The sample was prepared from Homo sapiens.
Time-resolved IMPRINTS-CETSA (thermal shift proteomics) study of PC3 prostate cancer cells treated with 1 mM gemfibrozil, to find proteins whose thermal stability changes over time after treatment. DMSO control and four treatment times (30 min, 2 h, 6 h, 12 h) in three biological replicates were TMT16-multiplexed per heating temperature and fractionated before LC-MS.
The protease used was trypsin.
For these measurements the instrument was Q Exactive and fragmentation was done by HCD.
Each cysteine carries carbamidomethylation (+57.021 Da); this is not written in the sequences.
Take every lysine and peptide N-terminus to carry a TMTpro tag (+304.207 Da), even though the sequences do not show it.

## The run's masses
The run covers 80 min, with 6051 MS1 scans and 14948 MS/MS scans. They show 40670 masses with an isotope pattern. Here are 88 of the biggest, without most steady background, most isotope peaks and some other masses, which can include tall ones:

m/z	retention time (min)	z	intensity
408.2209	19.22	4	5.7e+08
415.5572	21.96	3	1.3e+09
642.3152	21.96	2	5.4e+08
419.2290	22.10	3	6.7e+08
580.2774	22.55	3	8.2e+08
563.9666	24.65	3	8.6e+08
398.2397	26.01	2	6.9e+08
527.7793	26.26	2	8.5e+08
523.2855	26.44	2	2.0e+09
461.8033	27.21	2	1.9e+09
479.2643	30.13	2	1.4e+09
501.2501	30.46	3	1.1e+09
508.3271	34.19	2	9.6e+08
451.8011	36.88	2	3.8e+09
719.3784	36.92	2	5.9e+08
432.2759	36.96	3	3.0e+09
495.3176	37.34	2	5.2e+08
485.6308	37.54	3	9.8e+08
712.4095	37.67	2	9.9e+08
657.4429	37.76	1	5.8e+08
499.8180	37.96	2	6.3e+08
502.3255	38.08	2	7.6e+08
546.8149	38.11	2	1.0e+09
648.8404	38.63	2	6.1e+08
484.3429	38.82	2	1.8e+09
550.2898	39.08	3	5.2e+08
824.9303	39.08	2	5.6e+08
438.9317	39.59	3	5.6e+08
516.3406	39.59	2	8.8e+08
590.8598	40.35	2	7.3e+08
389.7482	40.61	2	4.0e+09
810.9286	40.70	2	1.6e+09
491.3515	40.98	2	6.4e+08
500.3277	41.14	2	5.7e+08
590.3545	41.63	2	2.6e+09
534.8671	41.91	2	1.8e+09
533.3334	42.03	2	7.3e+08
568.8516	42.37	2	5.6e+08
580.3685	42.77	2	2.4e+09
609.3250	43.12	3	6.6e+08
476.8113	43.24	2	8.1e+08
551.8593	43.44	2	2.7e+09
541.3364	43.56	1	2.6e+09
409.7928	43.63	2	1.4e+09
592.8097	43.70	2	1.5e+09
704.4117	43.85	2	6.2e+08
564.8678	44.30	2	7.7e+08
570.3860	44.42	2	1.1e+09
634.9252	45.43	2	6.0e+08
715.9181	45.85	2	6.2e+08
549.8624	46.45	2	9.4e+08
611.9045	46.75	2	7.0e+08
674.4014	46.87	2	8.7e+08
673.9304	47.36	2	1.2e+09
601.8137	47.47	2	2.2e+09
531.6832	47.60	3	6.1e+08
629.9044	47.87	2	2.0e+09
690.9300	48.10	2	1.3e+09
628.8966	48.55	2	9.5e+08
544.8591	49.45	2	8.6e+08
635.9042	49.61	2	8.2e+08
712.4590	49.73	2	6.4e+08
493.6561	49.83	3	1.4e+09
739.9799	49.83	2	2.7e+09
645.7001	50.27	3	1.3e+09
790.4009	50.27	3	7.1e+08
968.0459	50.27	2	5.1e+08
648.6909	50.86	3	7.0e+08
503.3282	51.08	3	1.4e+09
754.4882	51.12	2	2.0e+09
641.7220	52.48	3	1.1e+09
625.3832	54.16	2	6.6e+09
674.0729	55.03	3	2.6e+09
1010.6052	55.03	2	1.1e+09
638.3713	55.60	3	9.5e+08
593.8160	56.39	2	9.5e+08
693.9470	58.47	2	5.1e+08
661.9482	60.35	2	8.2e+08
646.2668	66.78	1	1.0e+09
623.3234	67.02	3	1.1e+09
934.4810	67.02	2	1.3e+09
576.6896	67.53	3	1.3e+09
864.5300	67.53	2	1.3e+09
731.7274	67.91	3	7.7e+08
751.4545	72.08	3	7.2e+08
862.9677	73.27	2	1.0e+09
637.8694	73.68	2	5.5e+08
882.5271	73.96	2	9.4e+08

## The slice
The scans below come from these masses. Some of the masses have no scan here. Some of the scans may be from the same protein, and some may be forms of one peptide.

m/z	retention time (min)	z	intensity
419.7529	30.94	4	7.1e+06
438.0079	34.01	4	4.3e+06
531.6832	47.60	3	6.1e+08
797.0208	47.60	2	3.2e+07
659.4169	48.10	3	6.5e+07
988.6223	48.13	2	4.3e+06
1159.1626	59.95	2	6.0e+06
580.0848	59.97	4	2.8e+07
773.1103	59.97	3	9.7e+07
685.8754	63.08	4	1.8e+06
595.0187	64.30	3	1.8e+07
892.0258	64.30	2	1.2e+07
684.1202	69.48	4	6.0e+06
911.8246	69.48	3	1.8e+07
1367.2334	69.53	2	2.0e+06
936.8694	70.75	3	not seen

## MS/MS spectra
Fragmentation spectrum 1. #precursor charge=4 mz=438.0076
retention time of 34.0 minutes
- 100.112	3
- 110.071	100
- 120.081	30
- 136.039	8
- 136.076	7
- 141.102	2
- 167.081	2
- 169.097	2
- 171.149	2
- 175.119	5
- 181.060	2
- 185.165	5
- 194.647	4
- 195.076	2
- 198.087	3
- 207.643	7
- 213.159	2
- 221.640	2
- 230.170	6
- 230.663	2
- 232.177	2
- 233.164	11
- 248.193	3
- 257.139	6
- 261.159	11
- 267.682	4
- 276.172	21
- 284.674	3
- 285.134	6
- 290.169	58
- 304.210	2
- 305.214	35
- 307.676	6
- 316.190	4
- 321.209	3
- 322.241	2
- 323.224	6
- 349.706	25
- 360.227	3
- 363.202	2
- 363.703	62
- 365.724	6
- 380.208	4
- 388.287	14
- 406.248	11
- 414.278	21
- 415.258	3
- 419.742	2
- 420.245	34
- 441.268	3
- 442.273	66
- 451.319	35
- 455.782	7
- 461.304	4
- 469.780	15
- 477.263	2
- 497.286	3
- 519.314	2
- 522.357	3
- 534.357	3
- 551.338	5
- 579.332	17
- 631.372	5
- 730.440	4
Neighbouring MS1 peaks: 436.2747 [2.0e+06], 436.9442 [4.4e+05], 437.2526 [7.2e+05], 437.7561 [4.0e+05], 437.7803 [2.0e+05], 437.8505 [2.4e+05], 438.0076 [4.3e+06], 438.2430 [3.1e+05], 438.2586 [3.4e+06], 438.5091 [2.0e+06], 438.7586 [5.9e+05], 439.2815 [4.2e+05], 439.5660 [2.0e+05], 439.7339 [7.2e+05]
Match: HHFLVVNM[+15.9949]K
Match confidence: 98%
Ion assignments: 110.071 (imm H), 120.081 (imm F), 185.165 (LV-CO internal), 213.159 (LV internal), 221.640 (b1(2+)), 233.164 (FL-CO internal), 257.139 (HF-CO internal), 261.159 (FL internal), 285.134 (HF internal), 290.169 (b2(2+)), 305.214 (whole tag), 360.227 (FLV internal), 363.703 (b3(2+)), 414.278 (a1), 420.245 (b4(2+)), 442.273 (b1), 451.319 (y1), 469.780 (b5(2+)), 497.286 (HFLV internal), 519.314 (b6(2+)), 534.357 (y2-CH4SO), 551.338 (a2), 579.332 (b2)

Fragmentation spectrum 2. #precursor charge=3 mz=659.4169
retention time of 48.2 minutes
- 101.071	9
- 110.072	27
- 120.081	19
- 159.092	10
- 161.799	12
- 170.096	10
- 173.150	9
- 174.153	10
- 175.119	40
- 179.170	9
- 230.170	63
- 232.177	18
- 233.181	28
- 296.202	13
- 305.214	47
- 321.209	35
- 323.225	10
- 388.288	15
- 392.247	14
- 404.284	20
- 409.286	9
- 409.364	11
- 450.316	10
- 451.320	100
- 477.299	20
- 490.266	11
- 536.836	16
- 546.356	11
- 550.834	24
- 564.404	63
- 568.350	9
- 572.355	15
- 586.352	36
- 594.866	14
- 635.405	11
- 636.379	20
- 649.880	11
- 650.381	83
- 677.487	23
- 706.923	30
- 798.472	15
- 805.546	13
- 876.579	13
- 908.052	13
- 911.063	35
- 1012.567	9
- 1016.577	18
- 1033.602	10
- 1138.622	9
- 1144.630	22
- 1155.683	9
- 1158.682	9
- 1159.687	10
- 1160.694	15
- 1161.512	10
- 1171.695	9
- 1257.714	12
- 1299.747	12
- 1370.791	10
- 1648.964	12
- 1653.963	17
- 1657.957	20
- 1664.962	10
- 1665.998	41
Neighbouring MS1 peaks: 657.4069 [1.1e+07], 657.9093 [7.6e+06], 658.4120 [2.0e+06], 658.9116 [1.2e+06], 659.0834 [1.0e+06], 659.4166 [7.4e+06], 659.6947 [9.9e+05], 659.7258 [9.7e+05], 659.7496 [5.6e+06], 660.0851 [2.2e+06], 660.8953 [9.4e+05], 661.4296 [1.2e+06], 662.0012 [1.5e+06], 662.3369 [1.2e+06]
Match: SKEFAQIIK
Match confidence: 99%
Ion assignments: 101.071 (imm Q), 120.081 (imm F), 305.214 (whole tag), 392.247 (b1), 451.320 (y1), 477.299 (b3(2+)), 550.834 (b4(2+)), 564.404 (y2), 586.352 (b5(2+)), 650.381 (b6(2+)), 677.487 (y3), 706.923 (b7(2+)), 805.546 (y4), 876.579 (y5), 1171.695 (b5), 1299.747 (b6)

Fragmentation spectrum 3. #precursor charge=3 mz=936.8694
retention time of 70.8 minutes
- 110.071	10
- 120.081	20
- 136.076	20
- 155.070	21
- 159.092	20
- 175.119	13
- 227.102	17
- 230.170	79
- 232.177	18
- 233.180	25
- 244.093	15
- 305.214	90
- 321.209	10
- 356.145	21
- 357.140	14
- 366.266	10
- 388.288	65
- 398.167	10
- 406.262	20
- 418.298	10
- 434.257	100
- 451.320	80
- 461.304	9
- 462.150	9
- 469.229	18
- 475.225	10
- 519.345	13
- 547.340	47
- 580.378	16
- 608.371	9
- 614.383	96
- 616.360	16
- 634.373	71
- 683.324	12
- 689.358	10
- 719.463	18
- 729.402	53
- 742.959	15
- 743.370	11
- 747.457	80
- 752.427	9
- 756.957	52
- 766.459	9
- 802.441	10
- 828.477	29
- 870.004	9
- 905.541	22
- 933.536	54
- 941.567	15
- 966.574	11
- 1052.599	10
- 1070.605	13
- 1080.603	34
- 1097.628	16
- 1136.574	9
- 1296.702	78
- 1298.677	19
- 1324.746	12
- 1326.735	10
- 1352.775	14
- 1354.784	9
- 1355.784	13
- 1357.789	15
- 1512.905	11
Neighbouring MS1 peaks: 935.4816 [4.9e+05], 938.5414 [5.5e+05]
Match: EISLWFKPEELVDYK
Match confidence: 99%
Ion assignments: 120.081 (imm F), 136.076 (imm Y), 159.092 (imm W), 227.102 (PE internal), 305.214 (whole tag), 356.145 (PEE internal), 406.262 (a1), 434.257 (b1), 451.320 (y1), 469.229 (PEEL internal), 519.345 (a2), 547.340 (b2), 580.378 (FK internal), 614.383 (y2), 616.360 (b3-H2O), 634.373 (b3), 683.324 (PEELVD internal), 719.463 (a4), 747.457 (b4), 756.957 (b7(2+)), 766.459 (WFK internal), 828.477 (y4), 870.004 (b9(2+)), 905.541 (a5), 933.536 (b5), 941.567 (y5), 1052.599 (y6-H2O), 1070.605 (y6), 1080.603 (b6), 1296.702 (y8), 1512.905 (b7)

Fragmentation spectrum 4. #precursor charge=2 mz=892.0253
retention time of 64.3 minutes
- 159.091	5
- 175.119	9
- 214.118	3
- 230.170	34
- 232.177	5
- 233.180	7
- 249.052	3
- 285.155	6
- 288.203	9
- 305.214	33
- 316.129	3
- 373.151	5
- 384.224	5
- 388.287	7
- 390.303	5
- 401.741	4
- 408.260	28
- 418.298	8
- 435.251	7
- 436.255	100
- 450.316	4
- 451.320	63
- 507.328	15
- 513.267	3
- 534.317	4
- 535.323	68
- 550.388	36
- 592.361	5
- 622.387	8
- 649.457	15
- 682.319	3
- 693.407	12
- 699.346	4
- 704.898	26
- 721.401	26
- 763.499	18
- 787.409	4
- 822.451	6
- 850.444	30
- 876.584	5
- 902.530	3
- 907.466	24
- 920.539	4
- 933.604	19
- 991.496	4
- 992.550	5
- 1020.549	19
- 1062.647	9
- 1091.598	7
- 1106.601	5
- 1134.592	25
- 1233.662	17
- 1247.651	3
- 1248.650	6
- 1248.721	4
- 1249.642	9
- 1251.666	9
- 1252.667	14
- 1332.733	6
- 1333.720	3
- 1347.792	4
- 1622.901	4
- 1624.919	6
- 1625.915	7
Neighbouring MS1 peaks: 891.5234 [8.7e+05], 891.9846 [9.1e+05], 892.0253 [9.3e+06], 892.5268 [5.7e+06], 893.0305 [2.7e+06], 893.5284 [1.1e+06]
Match: MVWEGLNVVK
Match confidence: 99%
Ion assignments: 159.091 (imm W), 214.118 (NV internal), 285.155 (GLN internal), 305.214 (whole tag), 316.129 (WE internal), 373.151 (WEG internal), 384.224 (GLNV internal), 408.260 (a1), 436.255 (b1), 451.320 (y1), 507.328 (a2), 535.323 (b2), 550.388 (y2), 649.457 (y3), 693.407 (a3), 721.401 (b3), 763.499 (y4), 822.451 (a4), 850.444 (b4), 876.584 (y5), 907.466 (b5), 933.604 (y6), 992.550 (a6), 1020.549 (b6), 1062.647 (y7), 1106.601 (a7), 1134.592 (b7), 1233.662 (b8), 1248.721 (y8), 1332.733 (b9), 1347.792 (y9)

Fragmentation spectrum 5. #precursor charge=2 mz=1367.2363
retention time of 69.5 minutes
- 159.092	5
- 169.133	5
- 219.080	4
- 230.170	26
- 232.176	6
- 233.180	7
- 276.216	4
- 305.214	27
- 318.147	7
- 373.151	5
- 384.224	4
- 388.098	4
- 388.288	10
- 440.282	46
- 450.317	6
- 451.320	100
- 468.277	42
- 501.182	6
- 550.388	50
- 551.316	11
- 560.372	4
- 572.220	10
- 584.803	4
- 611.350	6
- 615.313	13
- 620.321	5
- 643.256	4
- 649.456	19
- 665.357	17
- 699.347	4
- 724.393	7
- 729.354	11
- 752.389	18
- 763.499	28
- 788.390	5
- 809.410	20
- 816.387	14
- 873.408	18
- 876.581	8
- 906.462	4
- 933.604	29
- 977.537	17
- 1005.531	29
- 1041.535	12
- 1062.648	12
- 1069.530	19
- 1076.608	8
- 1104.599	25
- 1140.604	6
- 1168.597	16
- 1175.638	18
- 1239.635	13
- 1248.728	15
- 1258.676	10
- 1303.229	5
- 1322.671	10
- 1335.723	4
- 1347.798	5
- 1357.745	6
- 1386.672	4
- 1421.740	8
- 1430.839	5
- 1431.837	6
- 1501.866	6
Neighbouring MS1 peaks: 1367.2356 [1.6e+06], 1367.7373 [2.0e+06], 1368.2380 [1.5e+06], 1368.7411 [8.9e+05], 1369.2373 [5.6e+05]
Compared with scan 4, the neutral mass is about 950.42 Da heavier. Recurring here: that scan's y2, y3, y4, y5, y6, y7, y8 and y9. Shifted by that mass: scan 4's b1 to 1386.672 (b10 here).
Match: YM[+15.9949]NSGPVVAM[+15.9949]VWEGLNVVK
Match confidence: 99%
Ion assignments: 159.092 (imm W), 219.080 (AM[+15.9949] internal), 305.214 (whole tag), 318.147 (VAM[+15.9949] internal), 373.151 (WEG internal), 384.224 (GLNV internal), 440.282 (a1), 451.320 (y1), 468.277 (b1), 550.388 (y2), 551.316 (b2-CH4SO), 615.313 (b2), 649.456 (y3), 665.357 (b3-CH4SO), 729.354 (b3), 752.389 (b4-CH4SO), 763.499 (y4), 788.390 (a4), 809.410 (b5-CH4SO), 816.387 (b4), 873.408 (b5), 876.581 (y5), 906.462 (b6-CH4SO), 933.604 (y6), 1005.531 (b7-CH4SO), 1041.535 (a7), 1062.648 (y7), 1069.530 (b7), 1104.599 (b8-CH4SO), 1140.604 (a8), 1168.597 (b8), 1175.638 (b9-CH4SO), 1239.635 (b9), 1248.728 (y8), 1322.671 (b10-CH4SO), 1347.798 (y9), 1386.672 (b10), 1421.740 (b11-CH4SO), 1430.839 (y10-CH4SO), 1431.837 (y10-CH4SO 13C), 1501.866 (y11-CH4SO)

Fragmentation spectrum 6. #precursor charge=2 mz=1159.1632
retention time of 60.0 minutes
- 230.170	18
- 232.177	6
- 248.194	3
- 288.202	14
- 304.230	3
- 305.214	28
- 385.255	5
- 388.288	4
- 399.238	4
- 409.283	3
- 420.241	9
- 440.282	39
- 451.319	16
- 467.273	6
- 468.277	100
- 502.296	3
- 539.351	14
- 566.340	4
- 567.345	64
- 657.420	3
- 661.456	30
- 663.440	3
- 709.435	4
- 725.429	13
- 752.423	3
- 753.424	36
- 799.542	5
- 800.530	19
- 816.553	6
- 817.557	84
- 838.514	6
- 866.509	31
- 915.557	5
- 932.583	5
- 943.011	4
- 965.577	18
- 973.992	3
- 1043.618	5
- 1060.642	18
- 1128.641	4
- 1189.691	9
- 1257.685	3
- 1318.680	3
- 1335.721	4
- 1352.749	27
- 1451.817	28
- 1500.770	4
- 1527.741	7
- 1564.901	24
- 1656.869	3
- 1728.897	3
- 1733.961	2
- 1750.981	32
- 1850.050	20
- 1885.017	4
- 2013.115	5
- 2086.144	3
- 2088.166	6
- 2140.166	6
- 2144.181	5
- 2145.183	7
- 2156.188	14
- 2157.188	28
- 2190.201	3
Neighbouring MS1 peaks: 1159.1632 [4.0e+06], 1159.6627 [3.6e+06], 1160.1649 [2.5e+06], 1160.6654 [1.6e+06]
Match: YVWLVYEQDRPLK
Match confidence: 99%
Ion assignments: 305.214 (whole tag), 399.238 (VWL internal), 440.282 (a1), 451.319 (y1), 468.277 (b1), 539.351 (a2), 567.345 (b2), 661.456 (y3), 725.429 (a3), 753.424 (b3), 799.542 (y4-H2O), 800.530 (y4-NH3), 817.557 (y4), 838.514 (a4), 866.509 (b4), 915.557 (y5-NH3), 932.583 (y5), 965.577 (b5), 1043.618 (y6-NH3), 1060.642 (y6), 1128.641 (b6), 1189.691 (y7), 1257.685 (b7), 1335.721 (y8-NH3), 1352.749 (y8), 1451.817 (y9), 1500.770 (b9), 1564.901 (y10), 1656.869 (b10), 1733.961 (y11-NH3), 1750.981 (y11), 1850.050 (y12)

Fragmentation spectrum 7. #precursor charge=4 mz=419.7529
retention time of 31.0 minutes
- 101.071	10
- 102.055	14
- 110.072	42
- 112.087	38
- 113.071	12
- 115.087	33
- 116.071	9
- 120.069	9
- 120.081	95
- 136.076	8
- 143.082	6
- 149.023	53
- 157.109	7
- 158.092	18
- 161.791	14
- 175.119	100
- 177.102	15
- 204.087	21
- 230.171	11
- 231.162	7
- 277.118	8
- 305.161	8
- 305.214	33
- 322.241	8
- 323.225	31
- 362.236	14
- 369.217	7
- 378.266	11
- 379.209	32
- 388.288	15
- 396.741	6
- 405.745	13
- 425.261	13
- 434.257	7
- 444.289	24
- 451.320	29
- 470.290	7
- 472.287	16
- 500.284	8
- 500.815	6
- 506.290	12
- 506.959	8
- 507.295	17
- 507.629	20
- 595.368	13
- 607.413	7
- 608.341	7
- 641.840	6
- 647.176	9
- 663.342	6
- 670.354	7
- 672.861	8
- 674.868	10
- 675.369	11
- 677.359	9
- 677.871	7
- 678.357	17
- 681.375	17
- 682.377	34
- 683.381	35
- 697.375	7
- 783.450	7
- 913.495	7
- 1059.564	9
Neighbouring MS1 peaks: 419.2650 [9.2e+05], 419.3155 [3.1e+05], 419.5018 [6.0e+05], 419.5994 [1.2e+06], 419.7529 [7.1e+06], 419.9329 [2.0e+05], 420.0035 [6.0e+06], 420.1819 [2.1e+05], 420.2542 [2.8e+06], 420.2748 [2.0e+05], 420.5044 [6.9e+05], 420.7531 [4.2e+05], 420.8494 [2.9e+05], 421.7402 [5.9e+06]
Match: RFEQKGFR
Match confidence: 90%
Ion assignments: 101.071 (imm Q), 102.055 (imm E), 112.087 (imm R-NH3), 120.081 (imm F), 157.109 (y1-H2O), 158.092 (y1-NH3), 175.119 (y1), 231.162 (b1(2+)), 305.161 (y2-NH3), 305.214 (whole tag), 369.217 (b3(2+)), 379.209 (y3), 470.290 (y5(2+)), 608.341 (y7(2+))

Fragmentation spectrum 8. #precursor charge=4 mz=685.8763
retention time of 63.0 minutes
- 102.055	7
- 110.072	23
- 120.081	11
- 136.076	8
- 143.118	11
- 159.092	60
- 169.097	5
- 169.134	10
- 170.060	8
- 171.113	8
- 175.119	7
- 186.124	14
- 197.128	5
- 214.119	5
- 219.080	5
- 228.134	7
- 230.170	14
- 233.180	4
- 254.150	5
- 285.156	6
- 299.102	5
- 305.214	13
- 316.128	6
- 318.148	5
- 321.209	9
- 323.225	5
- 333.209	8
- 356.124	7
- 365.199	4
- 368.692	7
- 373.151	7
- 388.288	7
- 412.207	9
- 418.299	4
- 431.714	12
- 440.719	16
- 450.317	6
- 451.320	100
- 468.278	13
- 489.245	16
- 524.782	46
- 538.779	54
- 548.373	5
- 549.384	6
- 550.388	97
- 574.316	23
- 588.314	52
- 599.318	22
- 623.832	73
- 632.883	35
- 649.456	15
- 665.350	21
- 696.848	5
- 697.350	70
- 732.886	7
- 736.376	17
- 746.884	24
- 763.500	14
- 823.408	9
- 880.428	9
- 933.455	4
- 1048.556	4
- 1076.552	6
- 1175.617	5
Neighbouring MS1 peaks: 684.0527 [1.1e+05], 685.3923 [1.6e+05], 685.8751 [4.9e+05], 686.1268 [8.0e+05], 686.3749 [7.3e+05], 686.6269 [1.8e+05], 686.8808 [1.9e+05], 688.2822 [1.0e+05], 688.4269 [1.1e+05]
Relative to scan 4, the neutral mass is about 957.44 Da heavier. Recurring here: that scan's y1, y2, y3 and y4.
Match: YMHSGPVVAM[+15.9949]VWEGLNVVK
Match confidence: 99%
Ion assignments: 102.055 (imm E), 110.072 (imm H), 136.076 (imm Y), 143.118 (VA-CO internal), 159.092 (imm W), 169.134 (PV-CO internal), 171.113 (VA internal), 186.124 (NV-CO internal), 197.128 (PV internal), 214.119 (NV internal), 219.080 (AM[+15.9949] internal), 228.134 (LN internal), 254.150 (GPV internal), 285.156 (GLN internal), 305.214 (whole tag), 316.128 (WE internal), 318.148 (VAM[+15.9949] internal), 368.692 (b3(2+)), 373.151 (WEG internal), 412.207 (b4(2+)), 431.714 (b5-H2O(2+)), 440.719 (b5(2+)), 451.320 (y1), 468.278 (b1), 489.245 (b6(2+)), 538.779 (b7(2+)), 550.388 (y2), 588.314 (b8(2+)), 599.318 (b2), 623.832 (b9(2+)), 649.456 (y3), 697.350 (b10(2+)), 736.376 (b3), 746.884 (b11(2+)), 763.500 (y4), 823.408 (b4), 880.428 (b5), 1048.556 (a7), 1076.552 (b7), 1175.617 (b8)

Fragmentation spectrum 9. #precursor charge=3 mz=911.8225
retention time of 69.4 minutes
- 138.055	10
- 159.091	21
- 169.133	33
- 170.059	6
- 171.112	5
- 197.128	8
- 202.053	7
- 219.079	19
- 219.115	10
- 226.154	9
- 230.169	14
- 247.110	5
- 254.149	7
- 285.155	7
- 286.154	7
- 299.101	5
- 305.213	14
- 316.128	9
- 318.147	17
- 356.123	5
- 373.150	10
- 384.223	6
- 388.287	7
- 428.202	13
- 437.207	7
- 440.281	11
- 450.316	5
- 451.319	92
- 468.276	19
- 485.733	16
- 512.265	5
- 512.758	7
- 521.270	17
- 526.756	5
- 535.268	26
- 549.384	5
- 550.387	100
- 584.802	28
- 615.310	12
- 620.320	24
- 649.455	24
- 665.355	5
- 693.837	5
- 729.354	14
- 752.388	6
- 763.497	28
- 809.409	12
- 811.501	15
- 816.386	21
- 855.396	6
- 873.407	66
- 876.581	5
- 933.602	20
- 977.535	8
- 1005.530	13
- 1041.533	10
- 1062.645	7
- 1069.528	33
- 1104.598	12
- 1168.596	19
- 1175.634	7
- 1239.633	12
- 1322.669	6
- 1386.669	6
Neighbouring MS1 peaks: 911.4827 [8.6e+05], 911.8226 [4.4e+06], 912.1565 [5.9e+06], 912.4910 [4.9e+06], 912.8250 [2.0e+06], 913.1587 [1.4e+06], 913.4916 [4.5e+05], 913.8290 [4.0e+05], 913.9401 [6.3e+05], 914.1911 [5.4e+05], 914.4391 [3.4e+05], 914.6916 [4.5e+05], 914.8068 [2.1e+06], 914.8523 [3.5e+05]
The same neutral mass as scan 5, in a different charge state and at about the same time. Shared peaks include scan 5's b10, y1, y2, y3, y4, y5, y6 and y7.
Match: YM[+15.9949]NSGPVVAM[+15.9949]VWEGLNVVK
Match confidence: 99%
Ion assignments: 159.091 (imm W), 169.133 (PV-CO internal), 171.112 (VA internal), 197.128 (PV internal), 219.079 (AM[+15.9949] internal), 219.115 (M[+15.9949]V-CO internal), 247.110 (M[+15.9949]V internal), 254.149 (GPV internal), 285.155 (GLN internal), 286.154 (VW internal), 305.213 (whole tag), 316.128 (WE internal), 318.147 (VAM[+15.9949] internal), 373.150 (WEG internal), 384.223 (GLNV internal), 440.281 (a1), 451.319 (y1), 468.276 (b1), 550.387 (y2), 615.310 (b2), 649.455 (y3), 665.355 (b3-CH4SO), 729.354 (b3), 752.388 (b4-CH4SO), 763.497 (y4), 809.409 (b5-CH4SO), 816.386 (b4), 855.396 (b5-H2O), 873.407 (b5), 876.581 (y5), 933.602 (y6), 1005.530 (b7-CH4SO), 1041.533 (a7), 1062.645 (y7), 1069.528 (b7), 1104.598 (b8-CH4SO), 1168.596 (b8), 1175.634 (b9-CH4SO), 1239.633 (b9), 1322.669 (b10-CH4SO), 1386.669 (b10)

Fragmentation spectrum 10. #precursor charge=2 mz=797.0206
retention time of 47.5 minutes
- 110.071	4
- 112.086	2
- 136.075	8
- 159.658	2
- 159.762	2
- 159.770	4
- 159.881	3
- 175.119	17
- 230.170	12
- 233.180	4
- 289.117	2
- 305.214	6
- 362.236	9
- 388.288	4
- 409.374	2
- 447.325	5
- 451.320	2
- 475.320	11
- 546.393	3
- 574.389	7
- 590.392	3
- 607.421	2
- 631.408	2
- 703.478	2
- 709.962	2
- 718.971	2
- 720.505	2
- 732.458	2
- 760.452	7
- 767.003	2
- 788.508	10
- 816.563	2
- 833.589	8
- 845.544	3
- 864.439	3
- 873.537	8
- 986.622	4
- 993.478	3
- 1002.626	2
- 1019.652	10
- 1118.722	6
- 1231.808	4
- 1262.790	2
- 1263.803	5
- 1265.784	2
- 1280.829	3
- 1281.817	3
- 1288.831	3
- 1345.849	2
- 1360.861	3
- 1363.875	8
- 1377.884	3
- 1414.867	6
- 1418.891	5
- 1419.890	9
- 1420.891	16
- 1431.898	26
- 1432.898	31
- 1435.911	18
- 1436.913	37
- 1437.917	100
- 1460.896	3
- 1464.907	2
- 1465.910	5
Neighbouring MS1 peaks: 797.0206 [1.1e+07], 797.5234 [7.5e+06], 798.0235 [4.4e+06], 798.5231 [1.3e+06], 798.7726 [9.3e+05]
Match: GLVGEIIKR
Match confidence: 99%
Ion assignments: 112.086 (imm R-NH3), 175.119 (y1), 305.214 (whole tag), 362.236 (b1), 447.325 (a2), 475.320 (b2), 546.393 (a3), 574.389 (b3), 590.392 (y2-NH3), 607.421 (y2), 631.408 (b4), 703.478 (y3-NH3), 709.962 (b8(2+)), 720.505 (y3), 732.458 (a5), 760.452 (b5), 788.508 (precursor-NH3(2+)), 816.563 (y4-NH3), 833.589 (y4), 845.544 (a6), 873.537 (b6), 986.622 (b7), 1002.626 (y6-NH3), 1019.652 (y6), 1118.722 (y7), 1231.808 (y8)

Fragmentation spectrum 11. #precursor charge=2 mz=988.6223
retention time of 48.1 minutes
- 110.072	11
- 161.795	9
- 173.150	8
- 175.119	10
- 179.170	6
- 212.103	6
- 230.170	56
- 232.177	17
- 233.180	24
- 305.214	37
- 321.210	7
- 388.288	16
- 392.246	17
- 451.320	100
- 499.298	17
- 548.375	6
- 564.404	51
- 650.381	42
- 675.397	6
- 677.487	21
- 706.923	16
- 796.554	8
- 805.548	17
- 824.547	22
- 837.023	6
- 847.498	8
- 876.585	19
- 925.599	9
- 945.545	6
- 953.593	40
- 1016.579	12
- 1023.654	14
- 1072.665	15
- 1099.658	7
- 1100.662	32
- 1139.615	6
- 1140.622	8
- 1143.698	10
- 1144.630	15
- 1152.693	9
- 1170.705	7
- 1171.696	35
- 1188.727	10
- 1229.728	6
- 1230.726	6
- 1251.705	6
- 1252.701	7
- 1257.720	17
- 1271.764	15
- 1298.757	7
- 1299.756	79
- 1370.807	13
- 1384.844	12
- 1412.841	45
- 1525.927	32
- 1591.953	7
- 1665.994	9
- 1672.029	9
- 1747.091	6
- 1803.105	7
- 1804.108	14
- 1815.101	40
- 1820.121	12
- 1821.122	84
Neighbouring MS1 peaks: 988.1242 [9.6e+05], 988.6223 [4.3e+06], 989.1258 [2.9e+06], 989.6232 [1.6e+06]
Same neutral mass as scan 2, at another charge and at about the same time. Shared peaks include scan 2's b6, b6(2+), b7(2+), y1, y2, y3, y4 and y5.
Match: SKEFAQIIK
Match confidence: 99%
Ion assignments: 305.214 (whole tag), 392.246 (b1), 451.320 (y1), 564.404 (y2), 650.381 (b6(2+)), 677.487 (y3), 706.923 (b7(2+)), 796.554 (a2), 805.548 (y4), 824.547 (b2), 876.585 (y5), 925.599 (a3), 953.593 (b3), 1023.654 (y6), 1072.665 (a4), 1100.662 (b4), 1143.698 (a5), 1152.693 (y7), 1171.696 (b5), 1271.764 (a6), 1299.756 (b6), 1384.844 (a7), 1412.841 (b7), 1525.927 (b8)

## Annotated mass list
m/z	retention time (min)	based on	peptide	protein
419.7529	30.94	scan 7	RFEQKGFR	NME2 (or a close relative)
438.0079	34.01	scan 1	HHFLVVNM[+15.9949]K	PEBP1
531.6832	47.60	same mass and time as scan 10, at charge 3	GLVGEIIKR	NME2 (or a close relative)
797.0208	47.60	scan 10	GLVGEIIKR	NME2 (or a close relative)
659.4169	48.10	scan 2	SKEFAQIIK	FH
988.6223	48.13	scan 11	SKEFAQIIK	FH
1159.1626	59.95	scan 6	YVWLVYEQDRPLK	PEBP1
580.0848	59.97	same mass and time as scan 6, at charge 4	YVWLVYEQDRPLK	PEBP1
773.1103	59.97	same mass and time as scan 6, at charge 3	YVWLVYEQDRPLK	PEBP1
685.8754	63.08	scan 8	YMHSGPVVAM[+15.9949]VWEGLNVVK	a variant or close relative of NME2
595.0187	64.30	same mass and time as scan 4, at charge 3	MVWEGLNVVK	NME2 (or a close relative)
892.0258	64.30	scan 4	MVWEGLNVVK	NME2 (or a close relative)
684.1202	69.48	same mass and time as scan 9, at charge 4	YM[+15.9949]NSGPVVAM[+15.9949]VWEGLNVVK	NME2 (or a close relative)
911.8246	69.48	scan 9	YM[+15.9949]NSGPVVAM[+15.9949]VWEGLNVVK	NME2 (or a close relative)
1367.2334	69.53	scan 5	YM[+15.9949]NSGPVVAM[+15.9949]VWEGLNVVK	NME2 (or a close relative)
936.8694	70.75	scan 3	EISLWFKPEELVDYK	NME2

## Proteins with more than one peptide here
- Scans 1 and 6: 2 peptides of Phosphatidylethanolamine-binding protein 1 (PEBP1, P30086). These scans cover residues 85-93 and 120-132 of its 187 residues.
- Scans 3, 4, 5, 7, 8, 9 and 10: 6 peptides of Nucleoside diphosphate kinase B (NME2, P22392) or of its close relatives.